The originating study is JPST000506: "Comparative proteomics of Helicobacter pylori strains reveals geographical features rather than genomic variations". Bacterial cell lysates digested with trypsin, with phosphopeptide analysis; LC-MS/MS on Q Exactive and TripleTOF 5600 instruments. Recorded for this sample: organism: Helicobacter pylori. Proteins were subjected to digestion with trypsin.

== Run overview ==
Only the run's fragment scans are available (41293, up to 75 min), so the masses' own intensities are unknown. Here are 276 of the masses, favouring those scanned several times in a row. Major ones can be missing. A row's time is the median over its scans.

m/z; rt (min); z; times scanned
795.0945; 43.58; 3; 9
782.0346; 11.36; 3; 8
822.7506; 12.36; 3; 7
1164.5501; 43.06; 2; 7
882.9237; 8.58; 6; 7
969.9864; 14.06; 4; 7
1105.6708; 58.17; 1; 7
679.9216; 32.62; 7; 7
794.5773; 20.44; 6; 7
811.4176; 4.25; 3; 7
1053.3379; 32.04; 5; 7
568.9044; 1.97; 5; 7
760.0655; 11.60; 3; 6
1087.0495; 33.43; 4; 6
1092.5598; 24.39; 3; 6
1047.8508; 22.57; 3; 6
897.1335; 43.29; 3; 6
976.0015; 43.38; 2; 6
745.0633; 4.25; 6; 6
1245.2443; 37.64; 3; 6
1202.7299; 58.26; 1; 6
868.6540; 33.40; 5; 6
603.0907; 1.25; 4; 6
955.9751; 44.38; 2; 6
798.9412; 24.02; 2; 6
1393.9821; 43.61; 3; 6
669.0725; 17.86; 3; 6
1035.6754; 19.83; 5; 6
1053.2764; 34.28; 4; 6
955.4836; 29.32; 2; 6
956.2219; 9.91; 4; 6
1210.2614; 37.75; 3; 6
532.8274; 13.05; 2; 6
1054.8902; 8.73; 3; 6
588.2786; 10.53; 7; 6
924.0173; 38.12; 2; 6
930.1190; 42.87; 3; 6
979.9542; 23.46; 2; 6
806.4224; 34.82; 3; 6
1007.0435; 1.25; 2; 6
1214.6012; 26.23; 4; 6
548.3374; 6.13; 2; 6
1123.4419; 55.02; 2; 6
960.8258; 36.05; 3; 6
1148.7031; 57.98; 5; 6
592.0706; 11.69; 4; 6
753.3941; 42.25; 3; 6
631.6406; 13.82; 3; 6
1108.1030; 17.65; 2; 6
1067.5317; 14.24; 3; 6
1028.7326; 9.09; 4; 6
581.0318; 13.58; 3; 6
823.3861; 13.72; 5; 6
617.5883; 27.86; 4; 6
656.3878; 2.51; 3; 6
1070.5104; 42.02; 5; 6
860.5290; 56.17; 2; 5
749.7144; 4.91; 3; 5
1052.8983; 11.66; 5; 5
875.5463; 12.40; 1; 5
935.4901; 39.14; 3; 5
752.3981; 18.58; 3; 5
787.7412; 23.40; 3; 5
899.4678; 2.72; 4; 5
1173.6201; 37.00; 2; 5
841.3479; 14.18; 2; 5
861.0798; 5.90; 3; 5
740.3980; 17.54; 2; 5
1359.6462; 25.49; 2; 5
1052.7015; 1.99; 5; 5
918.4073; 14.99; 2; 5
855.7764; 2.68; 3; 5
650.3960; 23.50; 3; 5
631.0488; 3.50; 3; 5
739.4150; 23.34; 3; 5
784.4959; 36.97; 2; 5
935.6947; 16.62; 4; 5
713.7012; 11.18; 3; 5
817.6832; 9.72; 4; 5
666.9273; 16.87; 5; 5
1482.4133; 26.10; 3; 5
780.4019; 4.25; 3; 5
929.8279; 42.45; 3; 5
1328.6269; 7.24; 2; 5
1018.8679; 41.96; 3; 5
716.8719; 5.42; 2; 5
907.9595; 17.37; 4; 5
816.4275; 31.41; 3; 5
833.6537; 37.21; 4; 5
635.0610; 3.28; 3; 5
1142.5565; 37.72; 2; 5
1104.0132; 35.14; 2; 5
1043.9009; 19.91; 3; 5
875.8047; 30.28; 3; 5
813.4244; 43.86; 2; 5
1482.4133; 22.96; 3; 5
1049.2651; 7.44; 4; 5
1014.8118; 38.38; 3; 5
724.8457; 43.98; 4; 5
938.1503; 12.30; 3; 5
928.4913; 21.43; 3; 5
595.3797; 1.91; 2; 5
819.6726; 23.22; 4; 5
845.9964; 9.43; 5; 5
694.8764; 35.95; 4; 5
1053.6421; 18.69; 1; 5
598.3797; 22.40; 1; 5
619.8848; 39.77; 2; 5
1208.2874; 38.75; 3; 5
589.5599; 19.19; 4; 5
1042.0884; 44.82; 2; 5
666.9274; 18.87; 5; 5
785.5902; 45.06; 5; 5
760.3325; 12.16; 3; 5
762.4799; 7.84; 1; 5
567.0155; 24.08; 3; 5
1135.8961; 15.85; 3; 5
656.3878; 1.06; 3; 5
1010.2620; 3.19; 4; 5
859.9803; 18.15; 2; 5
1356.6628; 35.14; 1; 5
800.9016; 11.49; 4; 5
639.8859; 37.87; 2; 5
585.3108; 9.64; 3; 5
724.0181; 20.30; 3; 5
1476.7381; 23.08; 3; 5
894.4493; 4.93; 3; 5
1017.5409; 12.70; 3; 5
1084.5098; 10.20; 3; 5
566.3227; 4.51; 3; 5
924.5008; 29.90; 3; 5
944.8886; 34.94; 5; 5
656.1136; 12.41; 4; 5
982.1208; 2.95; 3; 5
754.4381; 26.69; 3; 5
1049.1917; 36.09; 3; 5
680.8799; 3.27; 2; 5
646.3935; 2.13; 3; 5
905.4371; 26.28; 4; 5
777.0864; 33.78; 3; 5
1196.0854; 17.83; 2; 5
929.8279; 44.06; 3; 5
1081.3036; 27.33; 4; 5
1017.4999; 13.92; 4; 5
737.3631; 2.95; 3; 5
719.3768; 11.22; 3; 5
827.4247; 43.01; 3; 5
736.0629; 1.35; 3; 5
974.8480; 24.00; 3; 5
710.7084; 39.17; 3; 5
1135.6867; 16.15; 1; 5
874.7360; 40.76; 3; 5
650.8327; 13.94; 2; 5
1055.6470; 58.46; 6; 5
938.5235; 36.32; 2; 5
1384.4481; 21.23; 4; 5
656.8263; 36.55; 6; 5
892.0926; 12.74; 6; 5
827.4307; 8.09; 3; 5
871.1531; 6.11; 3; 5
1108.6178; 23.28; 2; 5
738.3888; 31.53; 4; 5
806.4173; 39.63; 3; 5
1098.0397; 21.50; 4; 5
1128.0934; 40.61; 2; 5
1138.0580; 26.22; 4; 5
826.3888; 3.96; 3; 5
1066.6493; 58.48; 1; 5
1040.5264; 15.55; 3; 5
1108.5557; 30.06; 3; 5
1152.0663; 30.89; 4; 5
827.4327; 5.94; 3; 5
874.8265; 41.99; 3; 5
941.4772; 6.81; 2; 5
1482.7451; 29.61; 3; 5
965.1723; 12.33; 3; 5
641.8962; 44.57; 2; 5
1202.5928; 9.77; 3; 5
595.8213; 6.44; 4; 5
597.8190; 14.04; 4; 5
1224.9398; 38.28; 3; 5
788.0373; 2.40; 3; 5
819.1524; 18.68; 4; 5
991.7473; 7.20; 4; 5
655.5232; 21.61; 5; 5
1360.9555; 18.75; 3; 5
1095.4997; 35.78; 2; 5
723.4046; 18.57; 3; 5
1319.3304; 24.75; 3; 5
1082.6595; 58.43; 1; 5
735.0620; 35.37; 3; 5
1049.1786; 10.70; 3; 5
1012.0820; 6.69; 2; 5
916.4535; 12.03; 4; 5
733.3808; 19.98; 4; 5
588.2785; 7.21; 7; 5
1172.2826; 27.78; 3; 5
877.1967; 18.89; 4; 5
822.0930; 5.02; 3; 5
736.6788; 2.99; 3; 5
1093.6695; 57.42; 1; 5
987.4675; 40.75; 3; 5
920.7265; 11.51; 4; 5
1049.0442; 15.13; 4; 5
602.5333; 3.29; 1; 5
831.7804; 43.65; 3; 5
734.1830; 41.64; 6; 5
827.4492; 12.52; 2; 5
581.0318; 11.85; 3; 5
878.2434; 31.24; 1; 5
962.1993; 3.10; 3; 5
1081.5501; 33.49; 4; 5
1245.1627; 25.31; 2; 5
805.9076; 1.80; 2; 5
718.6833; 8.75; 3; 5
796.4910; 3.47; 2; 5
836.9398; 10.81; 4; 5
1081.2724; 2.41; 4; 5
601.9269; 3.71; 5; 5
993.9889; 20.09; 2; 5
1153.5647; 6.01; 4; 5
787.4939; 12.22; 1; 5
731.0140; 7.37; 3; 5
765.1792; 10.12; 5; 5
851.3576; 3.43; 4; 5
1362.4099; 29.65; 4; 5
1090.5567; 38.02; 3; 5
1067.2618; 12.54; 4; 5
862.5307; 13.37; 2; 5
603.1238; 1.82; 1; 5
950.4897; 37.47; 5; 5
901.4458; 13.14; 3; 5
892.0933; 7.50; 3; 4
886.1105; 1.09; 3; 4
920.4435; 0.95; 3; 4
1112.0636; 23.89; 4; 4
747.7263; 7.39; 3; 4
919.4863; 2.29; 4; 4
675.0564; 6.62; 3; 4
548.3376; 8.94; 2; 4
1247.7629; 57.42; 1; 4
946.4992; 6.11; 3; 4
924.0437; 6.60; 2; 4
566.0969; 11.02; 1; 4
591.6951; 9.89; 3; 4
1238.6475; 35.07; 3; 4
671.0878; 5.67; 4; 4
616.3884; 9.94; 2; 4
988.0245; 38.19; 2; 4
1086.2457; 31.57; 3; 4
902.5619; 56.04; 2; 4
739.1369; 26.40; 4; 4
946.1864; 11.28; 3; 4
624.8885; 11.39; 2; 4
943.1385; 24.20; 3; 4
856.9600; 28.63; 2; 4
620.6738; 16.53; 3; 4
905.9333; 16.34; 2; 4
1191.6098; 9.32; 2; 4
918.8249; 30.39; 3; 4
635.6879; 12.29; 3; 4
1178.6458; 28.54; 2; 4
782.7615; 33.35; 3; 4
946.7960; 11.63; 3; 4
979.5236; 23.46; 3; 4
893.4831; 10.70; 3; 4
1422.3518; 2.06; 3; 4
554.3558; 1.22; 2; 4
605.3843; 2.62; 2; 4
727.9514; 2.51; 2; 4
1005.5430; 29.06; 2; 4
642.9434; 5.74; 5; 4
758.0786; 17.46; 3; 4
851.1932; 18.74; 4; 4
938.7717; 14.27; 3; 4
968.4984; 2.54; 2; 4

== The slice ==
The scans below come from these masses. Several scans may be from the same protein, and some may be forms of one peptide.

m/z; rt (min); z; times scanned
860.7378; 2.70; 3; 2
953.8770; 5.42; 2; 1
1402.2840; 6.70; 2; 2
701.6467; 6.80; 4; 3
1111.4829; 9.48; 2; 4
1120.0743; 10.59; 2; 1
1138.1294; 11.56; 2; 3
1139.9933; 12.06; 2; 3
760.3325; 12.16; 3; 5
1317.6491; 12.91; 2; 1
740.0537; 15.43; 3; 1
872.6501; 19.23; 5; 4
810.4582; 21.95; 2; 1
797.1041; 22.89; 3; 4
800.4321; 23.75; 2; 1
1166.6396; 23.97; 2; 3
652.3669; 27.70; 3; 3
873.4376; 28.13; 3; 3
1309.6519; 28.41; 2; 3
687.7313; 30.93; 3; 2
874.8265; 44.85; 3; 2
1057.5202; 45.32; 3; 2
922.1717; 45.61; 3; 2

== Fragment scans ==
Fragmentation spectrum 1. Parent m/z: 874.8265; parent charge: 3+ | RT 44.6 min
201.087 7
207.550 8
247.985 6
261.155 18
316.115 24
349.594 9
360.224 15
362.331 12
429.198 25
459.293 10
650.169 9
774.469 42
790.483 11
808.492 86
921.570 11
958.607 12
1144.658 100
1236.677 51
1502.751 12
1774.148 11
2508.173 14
Peptide: [Carbamidomethyl]-EGKPLLIIAEDIEGEALTTLVVNK - 15%; EGK[Carbamidomethyl]PLLIIAEDIEGEALTTLVVNK - 10%; E[Carbamidomethyl]GKPLLIIAEDIEGEALTTLVVNK - 5%
Positional isomers that this scan does not fully resolve.
Protein: Chaperonin GroEL (groEL, P42383), if the peptide is right
Assignments, taking the likeliest candidate:
261.155,y2 +NK
360.224,y3 +V
459.293,y4 +V
774.469,y7 +TTL
1144.658,y11
808.492,b7
921.570,b8 +I
1236.677,b11 +AED
790.483,b7-H2O
201.087,int. AE
316.115,int. AED
429.198,int. IAED

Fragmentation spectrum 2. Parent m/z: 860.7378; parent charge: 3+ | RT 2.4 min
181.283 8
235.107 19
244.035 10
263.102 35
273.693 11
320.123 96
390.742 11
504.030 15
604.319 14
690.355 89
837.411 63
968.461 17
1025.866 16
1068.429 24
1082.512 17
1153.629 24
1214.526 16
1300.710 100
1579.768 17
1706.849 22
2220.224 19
Peptide: AFFDSNSNNALGLFNMFSGNAVSR - 60%
Protein: Protein translocase subunit SecY (secY, O25879), if the peptide is right
Assignments:
690.355,y7
837.411,y8 +F
968.461,y9 +M
1082.512,y10 +N
1068.429,b10

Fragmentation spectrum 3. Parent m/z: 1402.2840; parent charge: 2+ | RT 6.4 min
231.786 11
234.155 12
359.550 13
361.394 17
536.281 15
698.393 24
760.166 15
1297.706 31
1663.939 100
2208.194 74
Peptide: GVGVVIAPWNFPVGISVGTIAAPLAAGNR - 60%
Protein: L-glutamate gamma-semialdehyde dehydrogenase (F7218_02085, A0A7K1NZN3), if the peptide is right
Assignments:
698.393,y7
1297.706,y14
1663.939,y18
2208.194,y22

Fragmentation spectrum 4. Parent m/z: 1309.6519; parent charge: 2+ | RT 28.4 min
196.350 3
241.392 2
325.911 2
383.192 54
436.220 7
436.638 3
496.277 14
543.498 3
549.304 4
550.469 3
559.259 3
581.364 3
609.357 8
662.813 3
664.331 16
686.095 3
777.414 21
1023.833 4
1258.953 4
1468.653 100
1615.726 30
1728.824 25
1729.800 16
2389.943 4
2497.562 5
Peptide: [Gln->pyro-Glu]-QGLPGLDLIIFPEYSTHGIMYDR - 90%
Protein: Aliphatic amidase (amiE, O25067)
Assignments:
1468.653,y12
1615.726,y13 +F
436.220,b5
549.304,b6 +L
664.331,b7 +D
777.414,b8 +L
383.192,int. PGLD
496.277,int. PGLDL

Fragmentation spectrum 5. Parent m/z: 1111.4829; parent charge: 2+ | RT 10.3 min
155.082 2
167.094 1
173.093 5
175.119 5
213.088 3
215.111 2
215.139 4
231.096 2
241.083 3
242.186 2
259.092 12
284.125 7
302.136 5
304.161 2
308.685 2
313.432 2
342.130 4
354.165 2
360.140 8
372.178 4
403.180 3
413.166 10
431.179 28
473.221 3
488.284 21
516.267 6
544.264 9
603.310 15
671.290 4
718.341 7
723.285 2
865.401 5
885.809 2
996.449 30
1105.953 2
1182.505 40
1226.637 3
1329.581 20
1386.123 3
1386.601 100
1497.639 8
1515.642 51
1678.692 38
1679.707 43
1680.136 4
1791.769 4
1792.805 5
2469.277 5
Peptide: ATEEIYEGFADMFDDLAER - 99%
Protein: a variant or close relative of DNA protection during starvation protein (dps, P43313)
Assignments:
175.119,y1 +R
304.161,y2 +E
488.284,y4 +LA
603.310,y5 +D
718.341,y6 +D
865.401,y7 +F
996.449,y8 +M
1182.505,y10 +AD
1329.581,y11 +F
1386.601,y12 +G
1515.642,y13 +E
1678.692,y14 +Y
1791.769,y15 +I
173.093,b2 +AT
302.136,b3 +E
431.179,b4 +E
544.264,b5 +I
1497.639,y13-H2O
155.082,b2-H2O
284.125,b3-H2O
413.166,b4-H2O
403.180,a4
516.267,a5
213.088,int. TE-H2O
231.096,int. TE
241.083,int. EE-H2O
259.092,int. EE
342.130,int. TEE-H2O
354.165,int. EEI-H2O
360.140,int. TEE
372.178,int. EEI
473.221,int. TEEI
1679.707,y14 13C

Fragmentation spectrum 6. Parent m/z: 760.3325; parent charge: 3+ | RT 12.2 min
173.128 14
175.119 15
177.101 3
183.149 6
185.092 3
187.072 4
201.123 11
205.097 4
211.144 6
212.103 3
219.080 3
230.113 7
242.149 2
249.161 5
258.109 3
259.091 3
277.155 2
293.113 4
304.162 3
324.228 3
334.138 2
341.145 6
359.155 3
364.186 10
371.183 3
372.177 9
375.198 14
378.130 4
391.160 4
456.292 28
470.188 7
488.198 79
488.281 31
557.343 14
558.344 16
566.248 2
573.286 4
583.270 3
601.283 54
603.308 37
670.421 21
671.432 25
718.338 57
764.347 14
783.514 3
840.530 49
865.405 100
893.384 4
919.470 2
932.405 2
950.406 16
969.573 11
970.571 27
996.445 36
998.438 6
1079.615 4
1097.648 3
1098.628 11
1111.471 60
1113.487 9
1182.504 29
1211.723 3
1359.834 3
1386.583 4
Compared with scan 5, this peptide measures about 57.02 Da heavier. The peaks in common include scan 5's y2, y4, y5, y6, y7, y8, y10 and y12. Moved by the same mass: that scan's b2 to 230.113, b3 to 359.155, b4 to 488.198, b5 to 601.283.
Peptide: [Carbamidomethyl]-ATEEIYEGFADMFDDLAER - 75%
Protein: a variant or close relative of DNA protection during starvation protein (dps, P43313), if the peptide is right
Assignments:
175.119,y1 +R
304.162,y2 +E
375.198,y3 +A
488.281,y4 +L
603.308,y5 +D
718.338,y6 +D
865.405,y7 +F
996.445,y8 +M
1111.471,y9 +D
1182.504,y10 +A
1386.583,y12 +GF
230.113,b2 +[Carbamidomethyl]-AT
359.155,b3 +E
488.198,b4 +E
601.283,b5 +I
764.347,b6 +Y
893.384,b7 +E
950.406,b8 +G
212.103,b2-H2O
341.145,b3-H2O
470.188,b4-H2O
583.270,b5-H2O
932.405,b8-H2O
573.286,a5
177.101,int. GF-CO
187.072,int. EG
205.097,int. GF
249.161,int. IY-CO
259.091,int. EE
277.155,int. IY
293.113,int. YE
334.138,int. EGF
372.177,int. EEI
378.130,int. FDD
391.160,int. GFAD

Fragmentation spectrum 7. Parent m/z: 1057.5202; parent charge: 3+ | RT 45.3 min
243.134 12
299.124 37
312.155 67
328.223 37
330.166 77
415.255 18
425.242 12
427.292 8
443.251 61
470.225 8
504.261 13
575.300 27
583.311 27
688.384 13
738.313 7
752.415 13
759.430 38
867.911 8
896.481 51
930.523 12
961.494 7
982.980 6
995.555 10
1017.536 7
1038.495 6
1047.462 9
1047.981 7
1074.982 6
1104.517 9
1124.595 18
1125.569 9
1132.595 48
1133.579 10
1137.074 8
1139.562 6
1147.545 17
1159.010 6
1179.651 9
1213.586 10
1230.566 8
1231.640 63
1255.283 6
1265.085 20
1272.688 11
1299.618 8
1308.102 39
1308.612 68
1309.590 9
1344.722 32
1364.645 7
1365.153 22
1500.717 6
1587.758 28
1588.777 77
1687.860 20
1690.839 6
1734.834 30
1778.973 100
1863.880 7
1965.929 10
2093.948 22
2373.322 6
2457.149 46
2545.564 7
Peptide: LSELLSAYSIETEFSNDFEVHALAELDK - 99%
Protein: UDP-3-O-acylglucosamine N-acyltransferase (lpxD, A0AB74KQY5)
Assignments:
504.261,y4
575.300,y5 +A
688.384,y6 +L
759.430,y7 +A
896.481,y8 +H
995.555,y9 +V
1124.595,y10 +E
1500.717,y13 +NDF
1587.758,y14 +S
1734.834,y15 +F
867.911,y15²⁺
1863.880,y16 +E
982.980,y17²⁺ +T
2093.948,y18 +E
1147.545,y20²⁺ +SI
2457.149,y21 +Y
1308.102,y23²⁺ +SA
1364.645,y24²⁺ +L
330.166,b3 +LSE
443.251,b4 +L
1038.495,y18-H2O²⁺
1299.618,y23-NH3²⁺
312.155,b3-H2O
425.242,b4-H2O
415.255,a4
243.134,int. EL
1308.612,y23²⁺ 13C
Apparently also in the isolation window: TILVVDEIVDSGNSLEAVLK (2+, m/z 1057.58): b3 328.223, b4 427.292, y9 930.523, y16 1687.860

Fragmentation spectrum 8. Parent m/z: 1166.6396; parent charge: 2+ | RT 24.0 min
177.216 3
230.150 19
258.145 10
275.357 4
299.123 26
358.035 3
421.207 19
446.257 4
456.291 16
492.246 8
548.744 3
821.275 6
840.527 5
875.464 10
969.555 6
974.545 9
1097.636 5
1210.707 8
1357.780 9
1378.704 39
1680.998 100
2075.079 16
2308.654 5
Peptide: [Carbamidomethyl]-SIYAC[Carbamidomethyl]PILFLQEGILTPIAR - 70%
Protein: CTP synthase (pyrG, Q9ZM99), if the peptide is right
Assignments:
456.291,y4
840.527,y8
969.555,y9 +E
1097.636,y10 +Q
1210.707,y11 +L
1357.780,y12 +F
1680.998,y15 +PIL
258.145,b2 +[Carbamidomethyl]-SI
421.207,b3 +Y
492.246,b4 +A
230.150,a2

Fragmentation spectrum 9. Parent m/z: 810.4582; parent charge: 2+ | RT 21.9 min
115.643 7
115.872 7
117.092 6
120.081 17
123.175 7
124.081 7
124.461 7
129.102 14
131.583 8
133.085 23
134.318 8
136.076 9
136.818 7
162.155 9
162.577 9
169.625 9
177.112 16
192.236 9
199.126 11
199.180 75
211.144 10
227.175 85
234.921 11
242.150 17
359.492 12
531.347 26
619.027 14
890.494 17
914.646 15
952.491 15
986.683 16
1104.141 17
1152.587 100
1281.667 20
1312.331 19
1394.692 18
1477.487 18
Peptide: LLLQDFEMVALSLK - 90%
Protein: Serine--tRNA ligase (serS, A0ABD7CET9)
Assignments:
531.347,y5
890.494,y8 +EMV
1152.587,y10 +DF
227.175,b2 +LL
129.102,y1-H2O
199.180,a2
242.150,int. LQ
120.081,imm. F

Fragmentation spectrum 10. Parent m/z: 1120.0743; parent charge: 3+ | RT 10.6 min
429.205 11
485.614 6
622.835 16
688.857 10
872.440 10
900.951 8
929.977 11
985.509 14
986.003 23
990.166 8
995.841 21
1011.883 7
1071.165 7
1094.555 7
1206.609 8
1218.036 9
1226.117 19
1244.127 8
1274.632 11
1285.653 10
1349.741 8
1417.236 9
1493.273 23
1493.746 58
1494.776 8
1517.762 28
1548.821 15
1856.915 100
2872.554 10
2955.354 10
Peptide: unassigned

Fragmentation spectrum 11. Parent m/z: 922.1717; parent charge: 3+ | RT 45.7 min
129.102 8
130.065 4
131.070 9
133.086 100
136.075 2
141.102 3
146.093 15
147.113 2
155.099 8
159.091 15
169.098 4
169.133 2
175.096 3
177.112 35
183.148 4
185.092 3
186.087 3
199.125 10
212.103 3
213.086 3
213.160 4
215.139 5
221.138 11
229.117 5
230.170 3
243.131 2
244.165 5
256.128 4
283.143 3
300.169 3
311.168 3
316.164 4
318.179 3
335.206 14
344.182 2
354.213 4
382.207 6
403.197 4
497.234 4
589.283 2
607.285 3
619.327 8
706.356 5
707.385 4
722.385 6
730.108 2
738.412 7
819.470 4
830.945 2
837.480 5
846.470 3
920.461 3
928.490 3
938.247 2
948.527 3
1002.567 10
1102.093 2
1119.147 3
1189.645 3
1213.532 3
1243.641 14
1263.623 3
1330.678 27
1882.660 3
Peptide: ANPVPINIPIGAEDTFIGVIDLVQMK - 90%
Protein: Elongation factor G (fusA, P56002)
Assignments:
147.113,y1 +K
846.470,y7
1002.567,y9 +GV
186.087,b2 +AN
283.143,b3 +P
382.207,b4 +V
819.470,b8
129.102,y1-H2O
354.213,a4

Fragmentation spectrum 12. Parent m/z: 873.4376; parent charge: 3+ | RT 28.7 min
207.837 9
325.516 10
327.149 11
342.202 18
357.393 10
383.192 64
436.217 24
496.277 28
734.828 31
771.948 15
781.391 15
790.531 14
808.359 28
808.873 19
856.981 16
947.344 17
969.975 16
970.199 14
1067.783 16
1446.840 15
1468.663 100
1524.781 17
Peptide: [Gln->pyro-Glu]-QGLPGLDLIIFPEYSTHGIMYDR - 60%
Protein: Aliphatic amidase (amiE, O25067), if the peptide is right
Assignments:
1468.663,y12
734.828,y12²⁺
808.359,y13²⁺ +F
436.217,b5
342.202,int. LDL
383.192,int. PGLD
496.277,int. PGLDL

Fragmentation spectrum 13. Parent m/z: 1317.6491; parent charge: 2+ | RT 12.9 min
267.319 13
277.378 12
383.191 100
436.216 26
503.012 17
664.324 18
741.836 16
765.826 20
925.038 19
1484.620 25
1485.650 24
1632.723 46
Relative to scan 4, this peptide measures about 15.99 Da heavier. Shared peaks include scan 4's b5 and b7. Shifted by that mass: scan 4's y12 to 1484.620.
Peptide: [Gln->pyro-Glu]-QGLPGLDLIIFPEYSTHGIM[Oxidation]YDR - 60%
Protein: Aliphatic amidase (amiE, O25067), if the peptide is right
Assignments:
1484.620,y12
436.216,b5
664.324,b7 +LD
383.191,int. PGLD

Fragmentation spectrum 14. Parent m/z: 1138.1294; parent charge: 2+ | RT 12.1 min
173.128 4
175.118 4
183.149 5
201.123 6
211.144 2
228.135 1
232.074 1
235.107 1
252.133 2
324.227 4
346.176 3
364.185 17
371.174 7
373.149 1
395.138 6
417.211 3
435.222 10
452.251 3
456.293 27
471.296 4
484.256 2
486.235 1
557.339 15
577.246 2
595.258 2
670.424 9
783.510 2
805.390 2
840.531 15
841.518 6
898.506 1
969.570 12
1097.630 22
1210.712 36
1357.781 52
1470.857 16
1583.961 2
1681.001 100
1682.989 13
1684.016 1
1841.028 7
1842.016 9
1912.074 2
Peptide: SIYAC[Carbamidomethyl]PILFLQEGILTPIAR - 99%
Protein: CTP synthase (pyrG, Q9ZM99)
Assignments:
175.118,y1 +R
456.293,y4 +PIA
557.339,y5 +T
670.424,y6 +L
783.510,y7 +I
840.531,y8 +G
969.570,y9 +E
1097.630,y10 +Q
1210.712,y11 +L
1357.781,y12 +F
1470.857,y13 +L
1583.961,y14 +I
1681.001,y15 +P
1841.028,y16 +C[Carbamidomethyl]
1912.074,y17 +A
201.123,b2 +SI
364.185,b3 +Y
435.222,b4 +A
595.258,b5 +C[Carbamidomethyl]
805.390,b7 +PI
346.176,b3-H2O
417.211,b4-H2O
577.246,b5-H2O
173.128,a2
183.149,int. PI-CO
211.144,int. PI
232.074,int. AC[Carbamidomethyl]
235.107,int. YA
324.227,int. PIL
371.174,int. C[Carbamidomethyl]PI
395.138,int. YAC[Carbamidomethyl]
471.296,int. PILF
484.256,int. C[Carbamidomethyl]PIL

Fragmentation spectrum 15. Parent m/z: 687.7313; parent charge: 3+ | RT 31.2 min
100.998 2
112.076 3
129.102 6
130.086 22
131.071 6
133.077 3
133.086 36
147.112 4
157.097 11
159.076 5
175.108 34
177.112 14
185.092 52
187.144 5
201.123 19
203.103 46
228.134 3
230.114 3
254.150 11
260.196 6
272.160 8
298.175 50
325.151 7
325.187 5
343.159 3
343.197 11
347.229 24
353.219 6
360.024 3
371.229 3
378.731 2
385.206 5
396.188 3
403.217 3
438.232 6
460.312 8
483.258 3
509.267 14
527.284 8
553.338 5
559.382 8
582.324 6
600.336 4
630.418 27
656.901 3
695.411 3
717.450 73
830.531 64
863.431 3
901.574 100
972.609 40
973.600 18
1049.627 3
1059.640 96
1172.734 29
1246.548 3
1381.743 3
Peptide: RVNIETDM[Oxidation]LVRSVASILK at M+1 - 45%
Protein: Riboflavin synthase (ribE, A0AAE7DTT9), if the peptide is right
Assignments:
147.112,y1 +K
260.196,y2 +L
187.144,y3²⁺ +I
460.312,y4 +S
630.418,y6 +VA
717.450,y7 +S
129.102,y1-H2O
130.086,y1-NH3

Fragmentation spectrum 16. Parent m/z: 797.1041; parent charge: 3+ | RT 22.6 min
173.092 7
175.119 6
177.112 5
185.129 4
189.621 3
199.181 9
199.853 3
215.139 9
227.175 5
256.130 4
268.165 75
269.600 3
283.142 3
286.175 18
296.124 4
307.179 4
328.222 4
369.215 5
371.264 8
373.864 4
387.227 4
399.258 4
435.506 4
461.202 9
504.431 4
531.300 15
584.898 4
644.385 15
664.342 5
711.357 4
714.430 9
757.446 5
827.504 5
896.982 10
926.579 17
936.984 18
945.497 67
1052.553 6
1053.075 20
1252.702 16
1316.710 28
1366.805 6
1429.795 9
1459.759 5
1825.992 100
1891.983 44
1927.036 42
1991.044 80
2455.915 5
Peptide: ATIITPSEFLGNLM[Oxidation]QLLNNKR - 99%
Protein: Elongation factor 4 (lepA, O25122)
Assignments:
175.119,y1 +R
531.300,y4 +NNK
644.385,y5 +L
1316.710,y11
1429.795,y12 +L
896.982,y15²⁺ +SEF
945.497,y16²⁺ +P
1991.044,y17 +T
1052.553,y18²⁺ +I
173.092,b2 +AT
286.175,b3 +I
399.258,b4 +I
1825.992,y16-CH4SO
936.984,y16-NH3²⁺
1927.036,y17-CH4SO
268.165,b3-H2O
371.264,a4
199.181,int. II-CO
215.139,int. TI
227.175,int. II
328.222,int. TII
461.202,int. PSEF

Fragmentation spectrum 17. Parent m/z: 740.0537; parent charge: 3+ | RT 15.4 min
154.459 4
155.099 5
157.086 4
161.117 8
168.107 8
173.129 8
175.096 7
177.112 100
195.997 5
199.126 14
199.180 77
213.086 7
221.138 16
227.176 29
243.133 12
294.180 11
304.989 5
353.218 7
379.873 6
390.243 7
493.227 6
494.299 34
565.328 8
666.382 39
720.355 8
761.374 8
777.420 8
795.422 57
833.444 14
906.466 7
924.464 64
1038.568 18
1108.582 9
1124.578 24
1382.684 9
Peptide: IIYYILSKINPM[Oxidation]TDQDFK - 90%
Protein: Initiator Rep protein WH1 domain-containing protein (AA973_07340, A0A1A9HCR3)
Assignments:
294.180,y2 +FK
720.355,y12²⁺
833.444,y14²⁺ +IL
227.176,b2 +II
390.243,b3 +Y
666.382,b5 +YI
906.466,y15-NH3²⁺
199.180,a2

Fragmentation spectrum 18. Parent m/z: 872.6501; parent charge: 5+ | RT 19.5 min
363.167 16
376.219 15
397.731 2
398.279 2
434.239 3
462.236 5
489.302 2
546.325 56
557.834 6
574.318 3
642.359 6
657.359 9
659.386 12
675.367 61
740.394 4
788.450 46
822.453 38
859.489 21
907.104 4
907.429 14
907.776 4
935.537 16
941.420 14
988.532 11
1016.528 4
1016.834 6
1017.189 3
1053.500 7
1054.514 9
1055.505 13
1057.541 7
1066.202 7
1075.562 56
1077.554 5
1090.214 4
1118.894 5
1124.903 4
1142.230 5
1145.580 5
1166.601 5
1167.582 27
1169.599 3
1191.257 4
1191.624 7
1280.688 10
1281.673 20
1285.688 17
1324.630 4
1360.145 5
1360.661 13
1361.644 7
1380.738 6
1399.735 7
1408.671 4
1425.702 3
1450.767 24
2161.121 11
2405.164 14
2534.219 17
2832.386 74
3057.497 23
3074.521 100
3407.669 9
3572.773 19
Peptide: KVGIFNYITQFVNIHQEEEDENALKNPLSEALEGLTQK - 99%
Protein: L-glutamate gamma-semialdehyde dehydrogenase (F7218_02085, A0A7K1NZN3)
Assignments:
376.219,y3 +TQK
489.302,y4 +L
546.325,y5 +G
675.367,y6 +E
788.450,y7 +L
859.489,y8 +A
988.532,y9 +E
1075.562,y10 +S
1285.688,y12 +PL
1399.735,y13 +N
1016.834,y27³⁺
1142.230,y30³⁺ +TQF
398.279,b4
659.386,b6 +FN
822.453,b7 +Y
935.537,b8 +I
1016.528,b17²⁺
2161.121,b18 +E
1145.580,b19²⁺ +E
2405.164,b20 +D
2534.219,b21 +E
1324.630,b22²⁺ +N
1360.145,b23²⁺ +A
907.104,b23³⁺
2832.386,b24 +L
3074.521,b26 +KN
1167.582,b30³⁺
1191.257,b31³⁺ +A
657.359,y6-H2O
1057.541,y10-H2O
3407.669,y30-NH3
642.359,b6-NH3
574.318,b10-NH3²⁺
3057.497,b26-NH3

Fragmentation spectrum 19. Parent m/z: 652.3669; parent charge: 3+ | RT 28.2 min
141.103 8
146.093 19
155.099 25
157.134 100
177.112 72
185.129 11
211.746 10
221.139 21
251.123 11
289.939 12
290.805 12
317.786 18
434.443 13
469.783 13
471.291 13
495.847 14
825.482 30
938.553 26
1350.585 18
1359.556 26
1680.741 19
Peptide: ALENFSELLIEVVLTHK - 60%
Protein: a variant or close relative of Formyltetrahydrofolate deformylase (purU, A0AB37UX49), if the peptide is right
Assignments:
825.482,y7
938.553,y8 +I
469.783,y8²⁺
185.129,b2 +AL
157.134,a2

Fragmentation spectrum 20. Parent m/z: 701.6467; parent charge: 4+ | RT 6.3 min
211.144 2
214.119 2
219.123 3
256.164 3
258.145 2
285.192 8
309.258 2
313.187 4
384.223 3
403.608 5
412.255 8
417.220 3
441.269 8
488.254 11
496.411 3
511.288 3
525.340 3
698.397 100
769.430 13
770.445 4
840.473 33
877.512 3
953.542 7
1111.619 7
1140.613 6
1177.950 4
Peptide: GVGVVIAPWNFPVGISVGTIAAPLAAGNR - 90%
Protein: L-glutamate gamma-semialdehyde dehydrogenase (F7218_02085, A0A7K1NZN3)
Assignments:
417.220,y4
488.254,y5 +A
698.397,y7 +PL
769.430,y8 +A
840.473,y9 +A
953.542,y10 +I
1111.619,y12 +GT
214.119,b3 +GVG
313.187,b4 +V
412.255,b5 +V
525.340,b6 +I
1140.613,b11
285.192,a4
211.144,int. PL
256.164,int. VGV
258.145,int. GIS

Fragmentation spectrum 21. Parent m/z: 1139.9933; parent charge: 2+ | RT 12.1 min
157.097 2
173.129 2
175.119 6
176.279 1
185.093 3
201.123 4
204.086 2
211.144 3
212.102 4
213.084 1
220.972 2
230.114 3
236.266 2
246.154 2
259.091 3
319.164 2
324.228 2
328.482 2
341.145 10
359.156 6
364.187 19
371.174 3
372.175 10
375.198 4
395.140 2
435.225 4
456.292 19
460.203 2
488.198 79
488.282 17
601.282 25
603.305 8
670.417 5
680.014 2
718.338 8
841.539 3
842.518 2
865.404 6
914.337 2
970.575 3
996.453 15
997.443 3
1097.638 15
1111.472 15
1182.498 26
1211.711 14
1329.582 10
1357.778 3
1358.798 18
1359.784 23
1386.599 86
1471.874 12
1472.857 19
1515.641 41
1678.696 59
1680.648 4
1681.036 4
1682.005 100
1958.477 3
Against scan 5, this peptide measures about 57.02 Da heavier. Recurring here: that scan's y6, y7, y8, y10, y11, y12, y13 and y14. Shifted by that mass: scan 5's b2 to 230.114, b3 to 359.156, b4 to 488.198, b5 to 601.282.
Peptide: [Carbamidomethyl]-ATEEIYEGFADMFDDLAER - 75%
Protein: a variant or close relative of DNA protection during starvation protein (dps, P43313), if the peptide is right
Assignments:
175.119,y1 +R
375.198,y3 +AE
488.282,y4 +L
603.305,y5 +D
718.338,y6 +D
865.404,y7 +F
996.453,y8 +M
1111.472,y9 +D
1182.498,y10 +A
1329.582,y11 +F
1386.599,y12 +G
1515.641,y13 +E
1678.696,y14 +Y
230.114,b2 +[Carbamidomethyl]-AT
359.156,b3 +E
488.198,b4 +E
601.282,b5 +I
212.102,b2-H2O
341.145,b3-H2O
460.203,a4
259.091,int. EE
372.175,int. EEI

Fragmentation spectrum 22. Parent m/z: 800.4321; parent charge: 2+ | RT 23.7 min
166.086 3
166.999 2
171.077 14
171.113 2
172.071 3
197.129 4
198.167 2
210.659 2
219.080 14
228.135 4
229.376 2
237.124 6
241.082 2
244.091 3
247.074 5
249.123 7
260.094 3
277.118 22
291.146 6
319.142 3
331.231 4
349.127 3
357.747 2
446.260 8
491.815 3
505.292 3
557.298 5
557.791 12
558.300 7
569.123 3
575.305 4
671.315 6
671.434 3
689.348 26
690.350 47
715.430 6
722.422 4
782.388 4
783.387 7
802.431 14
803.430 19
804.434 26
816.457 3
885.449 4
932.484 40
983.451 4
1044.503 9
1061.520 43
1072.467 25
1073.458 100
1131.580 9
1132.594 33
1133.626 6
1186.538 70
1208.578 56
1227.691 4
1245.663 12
Peptide: VAPSLLSADFMHLAK - 90%
Protein: Ribulose-phosphate 3-epimerase (rpe, A0AAW9KDT8)
Assignments:
331.231,y3 +LAK
932.484,y8
1132.594,y10 +LS
1245.663,y11 +L
171.113,b2 +VA
557.791,y10-H2O²⁺

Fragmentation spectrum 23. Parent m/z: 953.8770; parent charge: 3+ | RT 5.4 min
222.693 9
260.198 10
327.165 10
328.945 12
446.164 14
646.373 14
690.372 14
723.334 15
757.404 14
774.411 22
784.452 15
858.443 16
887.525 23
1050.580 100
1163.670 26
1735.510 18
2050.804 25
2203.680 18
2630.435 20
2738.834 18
Peptide: MAFNLIVKPLIEPSAAIYLQGLTDLK at M+1 - 60%
Protein: DUF3971 domain-containing protein (F7218_05790, A0A7K1P0Y6), if the peptide is right
Assignments:
260.198,y2 +LK
646.373,y6
887.525,y8 +LQ
1050.580,y9 +Y
1163.670,y10 +I
690.372,b6
757.404,y7-NH3
327.165,int. PSAA

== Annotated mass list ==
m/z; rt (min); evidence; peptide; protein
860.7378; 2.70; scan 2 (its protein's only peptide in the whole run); AFFDSNSNNALGLFNMFSGNAVSR (uncertain); secY, if the peptide is right (rests on one peptide)
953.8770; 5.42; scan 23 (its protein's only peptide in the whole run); MAFNLIVKPLIEPSAAIYLQGLTDLK at M+1 (uncertain); DUF3971 domain-containing protein (A0A7K1P0Y6), if the peptide is right (rests on one peptide)
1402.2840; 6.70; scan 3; GVGVVIAPWNFPVGISVGTIAAPLAAGNR (uncertain); L-glutamate gamma-semialdehyde dehydrogenase (A0A7K1NZN3), if the peptide is right
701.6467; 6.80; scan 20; GVGVVIAPWNFPVGISVGTIAAPLAAGNR; L-glutamate gamma-semialdehyde dehydrogenase (A0A7K1NZN3)
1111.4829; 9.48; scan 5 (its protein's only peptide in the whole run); ATEEIYEGFADMFDDLAER; a variant or close relative of dps (rests on one peptide)
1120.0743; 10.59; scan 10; not assigned; -
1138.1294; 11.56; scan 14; SIYAC[Carbamidomethyl]PILFLQEGILTPIAR; pyrG
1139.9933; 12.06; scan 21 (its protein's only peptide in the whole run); [Carbamidomethyl]-ATEEIYEGFADMFDDLAER (uncertain); a variant or close relative of dps, if the peptide is right (rests on one peptide)
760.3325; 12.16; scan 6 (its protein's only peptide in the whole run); [Carbamidomethyl]-ATEEIYEGFADMFDDLAER (uncertain); a variant or close relative of dps, if the peptide is right (rests on one peptide)
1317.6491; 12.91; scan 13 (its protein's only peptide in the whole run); [Gln->pyro-Glu]-QGLPGLDLIIFPEYSTHGIM[Oxidation]YDR (uncertain); amiE, if the peptide is right (rests on one peptide)
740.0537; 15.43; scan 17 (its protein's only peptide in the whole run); IIYYILSKINPM[Oxidation]TDQDFK; Initiator Rep protein WH1 domain-containing protein (A0A1A9HCR3) (rests on one peptide)
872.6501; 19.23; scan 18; KVGIFNYITQFVNIHQEEEDENALKNPLSEALEGLTQK; L-glutamate gamma-semialdehyde dehydrogenase (A0A7K1NZN3)
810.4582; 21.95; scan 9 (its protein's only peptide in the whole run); LLLQDFEMVALSLK; serS (rests on one peptide)
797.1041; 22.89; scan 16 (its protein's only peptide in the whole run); ATIITPSEFLGNLM[Oxidation]QLLNNKR; lepA (rests on one peptide)
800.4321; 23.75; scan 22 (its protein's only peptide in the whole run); VAPSLLSADFMHLAK; rpe (rests on one peptide)
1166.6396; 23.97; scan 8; [Carbamidomethyl]-SIYAC[Carbamidomethyl]PILFLQEGILTPIAR (uncertain); pyrG, if the peptide is right
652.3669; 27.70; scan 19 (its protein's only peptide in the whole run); ALENFSELLIEVVLTHK (uncertain); a variant or close relative of purU, if the peptide is right (rests on one peptide)
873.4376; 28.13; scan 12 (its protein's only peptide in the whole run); [Gln->pyro-Glu]-QGLPGLDLIIFPEYSTHGIMYDR (uncertain); amiE, if the peptide is right (rests on one peptide)
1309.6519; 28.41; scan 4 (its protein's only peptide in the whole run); [Gln->pyro-Glu]-QGLPGLDLIIFPEYSTHGIMYDR; amiE (rests on one peptide)
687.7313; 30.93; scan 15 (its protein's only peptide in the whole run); RVNIETDM[Oxidation]LVRSVASILK at M+1 (only a guess); ribE, if the peptide is right (rests on one peptide)
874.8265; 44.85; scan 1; [Carbamidomethyl]-EGKPLLIIAEDIEGEALTTLVVNK (only a guess); groEL, if the peptide is right
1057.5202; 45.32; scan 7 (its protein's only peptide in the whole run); LSELLSAYSIETEFSNDFEVHALAELDK; lpxD (rests on one peptide)
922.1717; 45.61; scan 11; ANPVPINIPIGAEDTFIGVIDLVQMK; fusA

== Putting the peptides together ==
- Scans 18 and 20: 2 peptides of L-glutamate gamma-semialdehyde dehydrogenase (F7218_02085, A0A7K1NZN3). These scans cover residues 635-663 and 952-989 of its 1185 residues. Scan 3 may belong here too.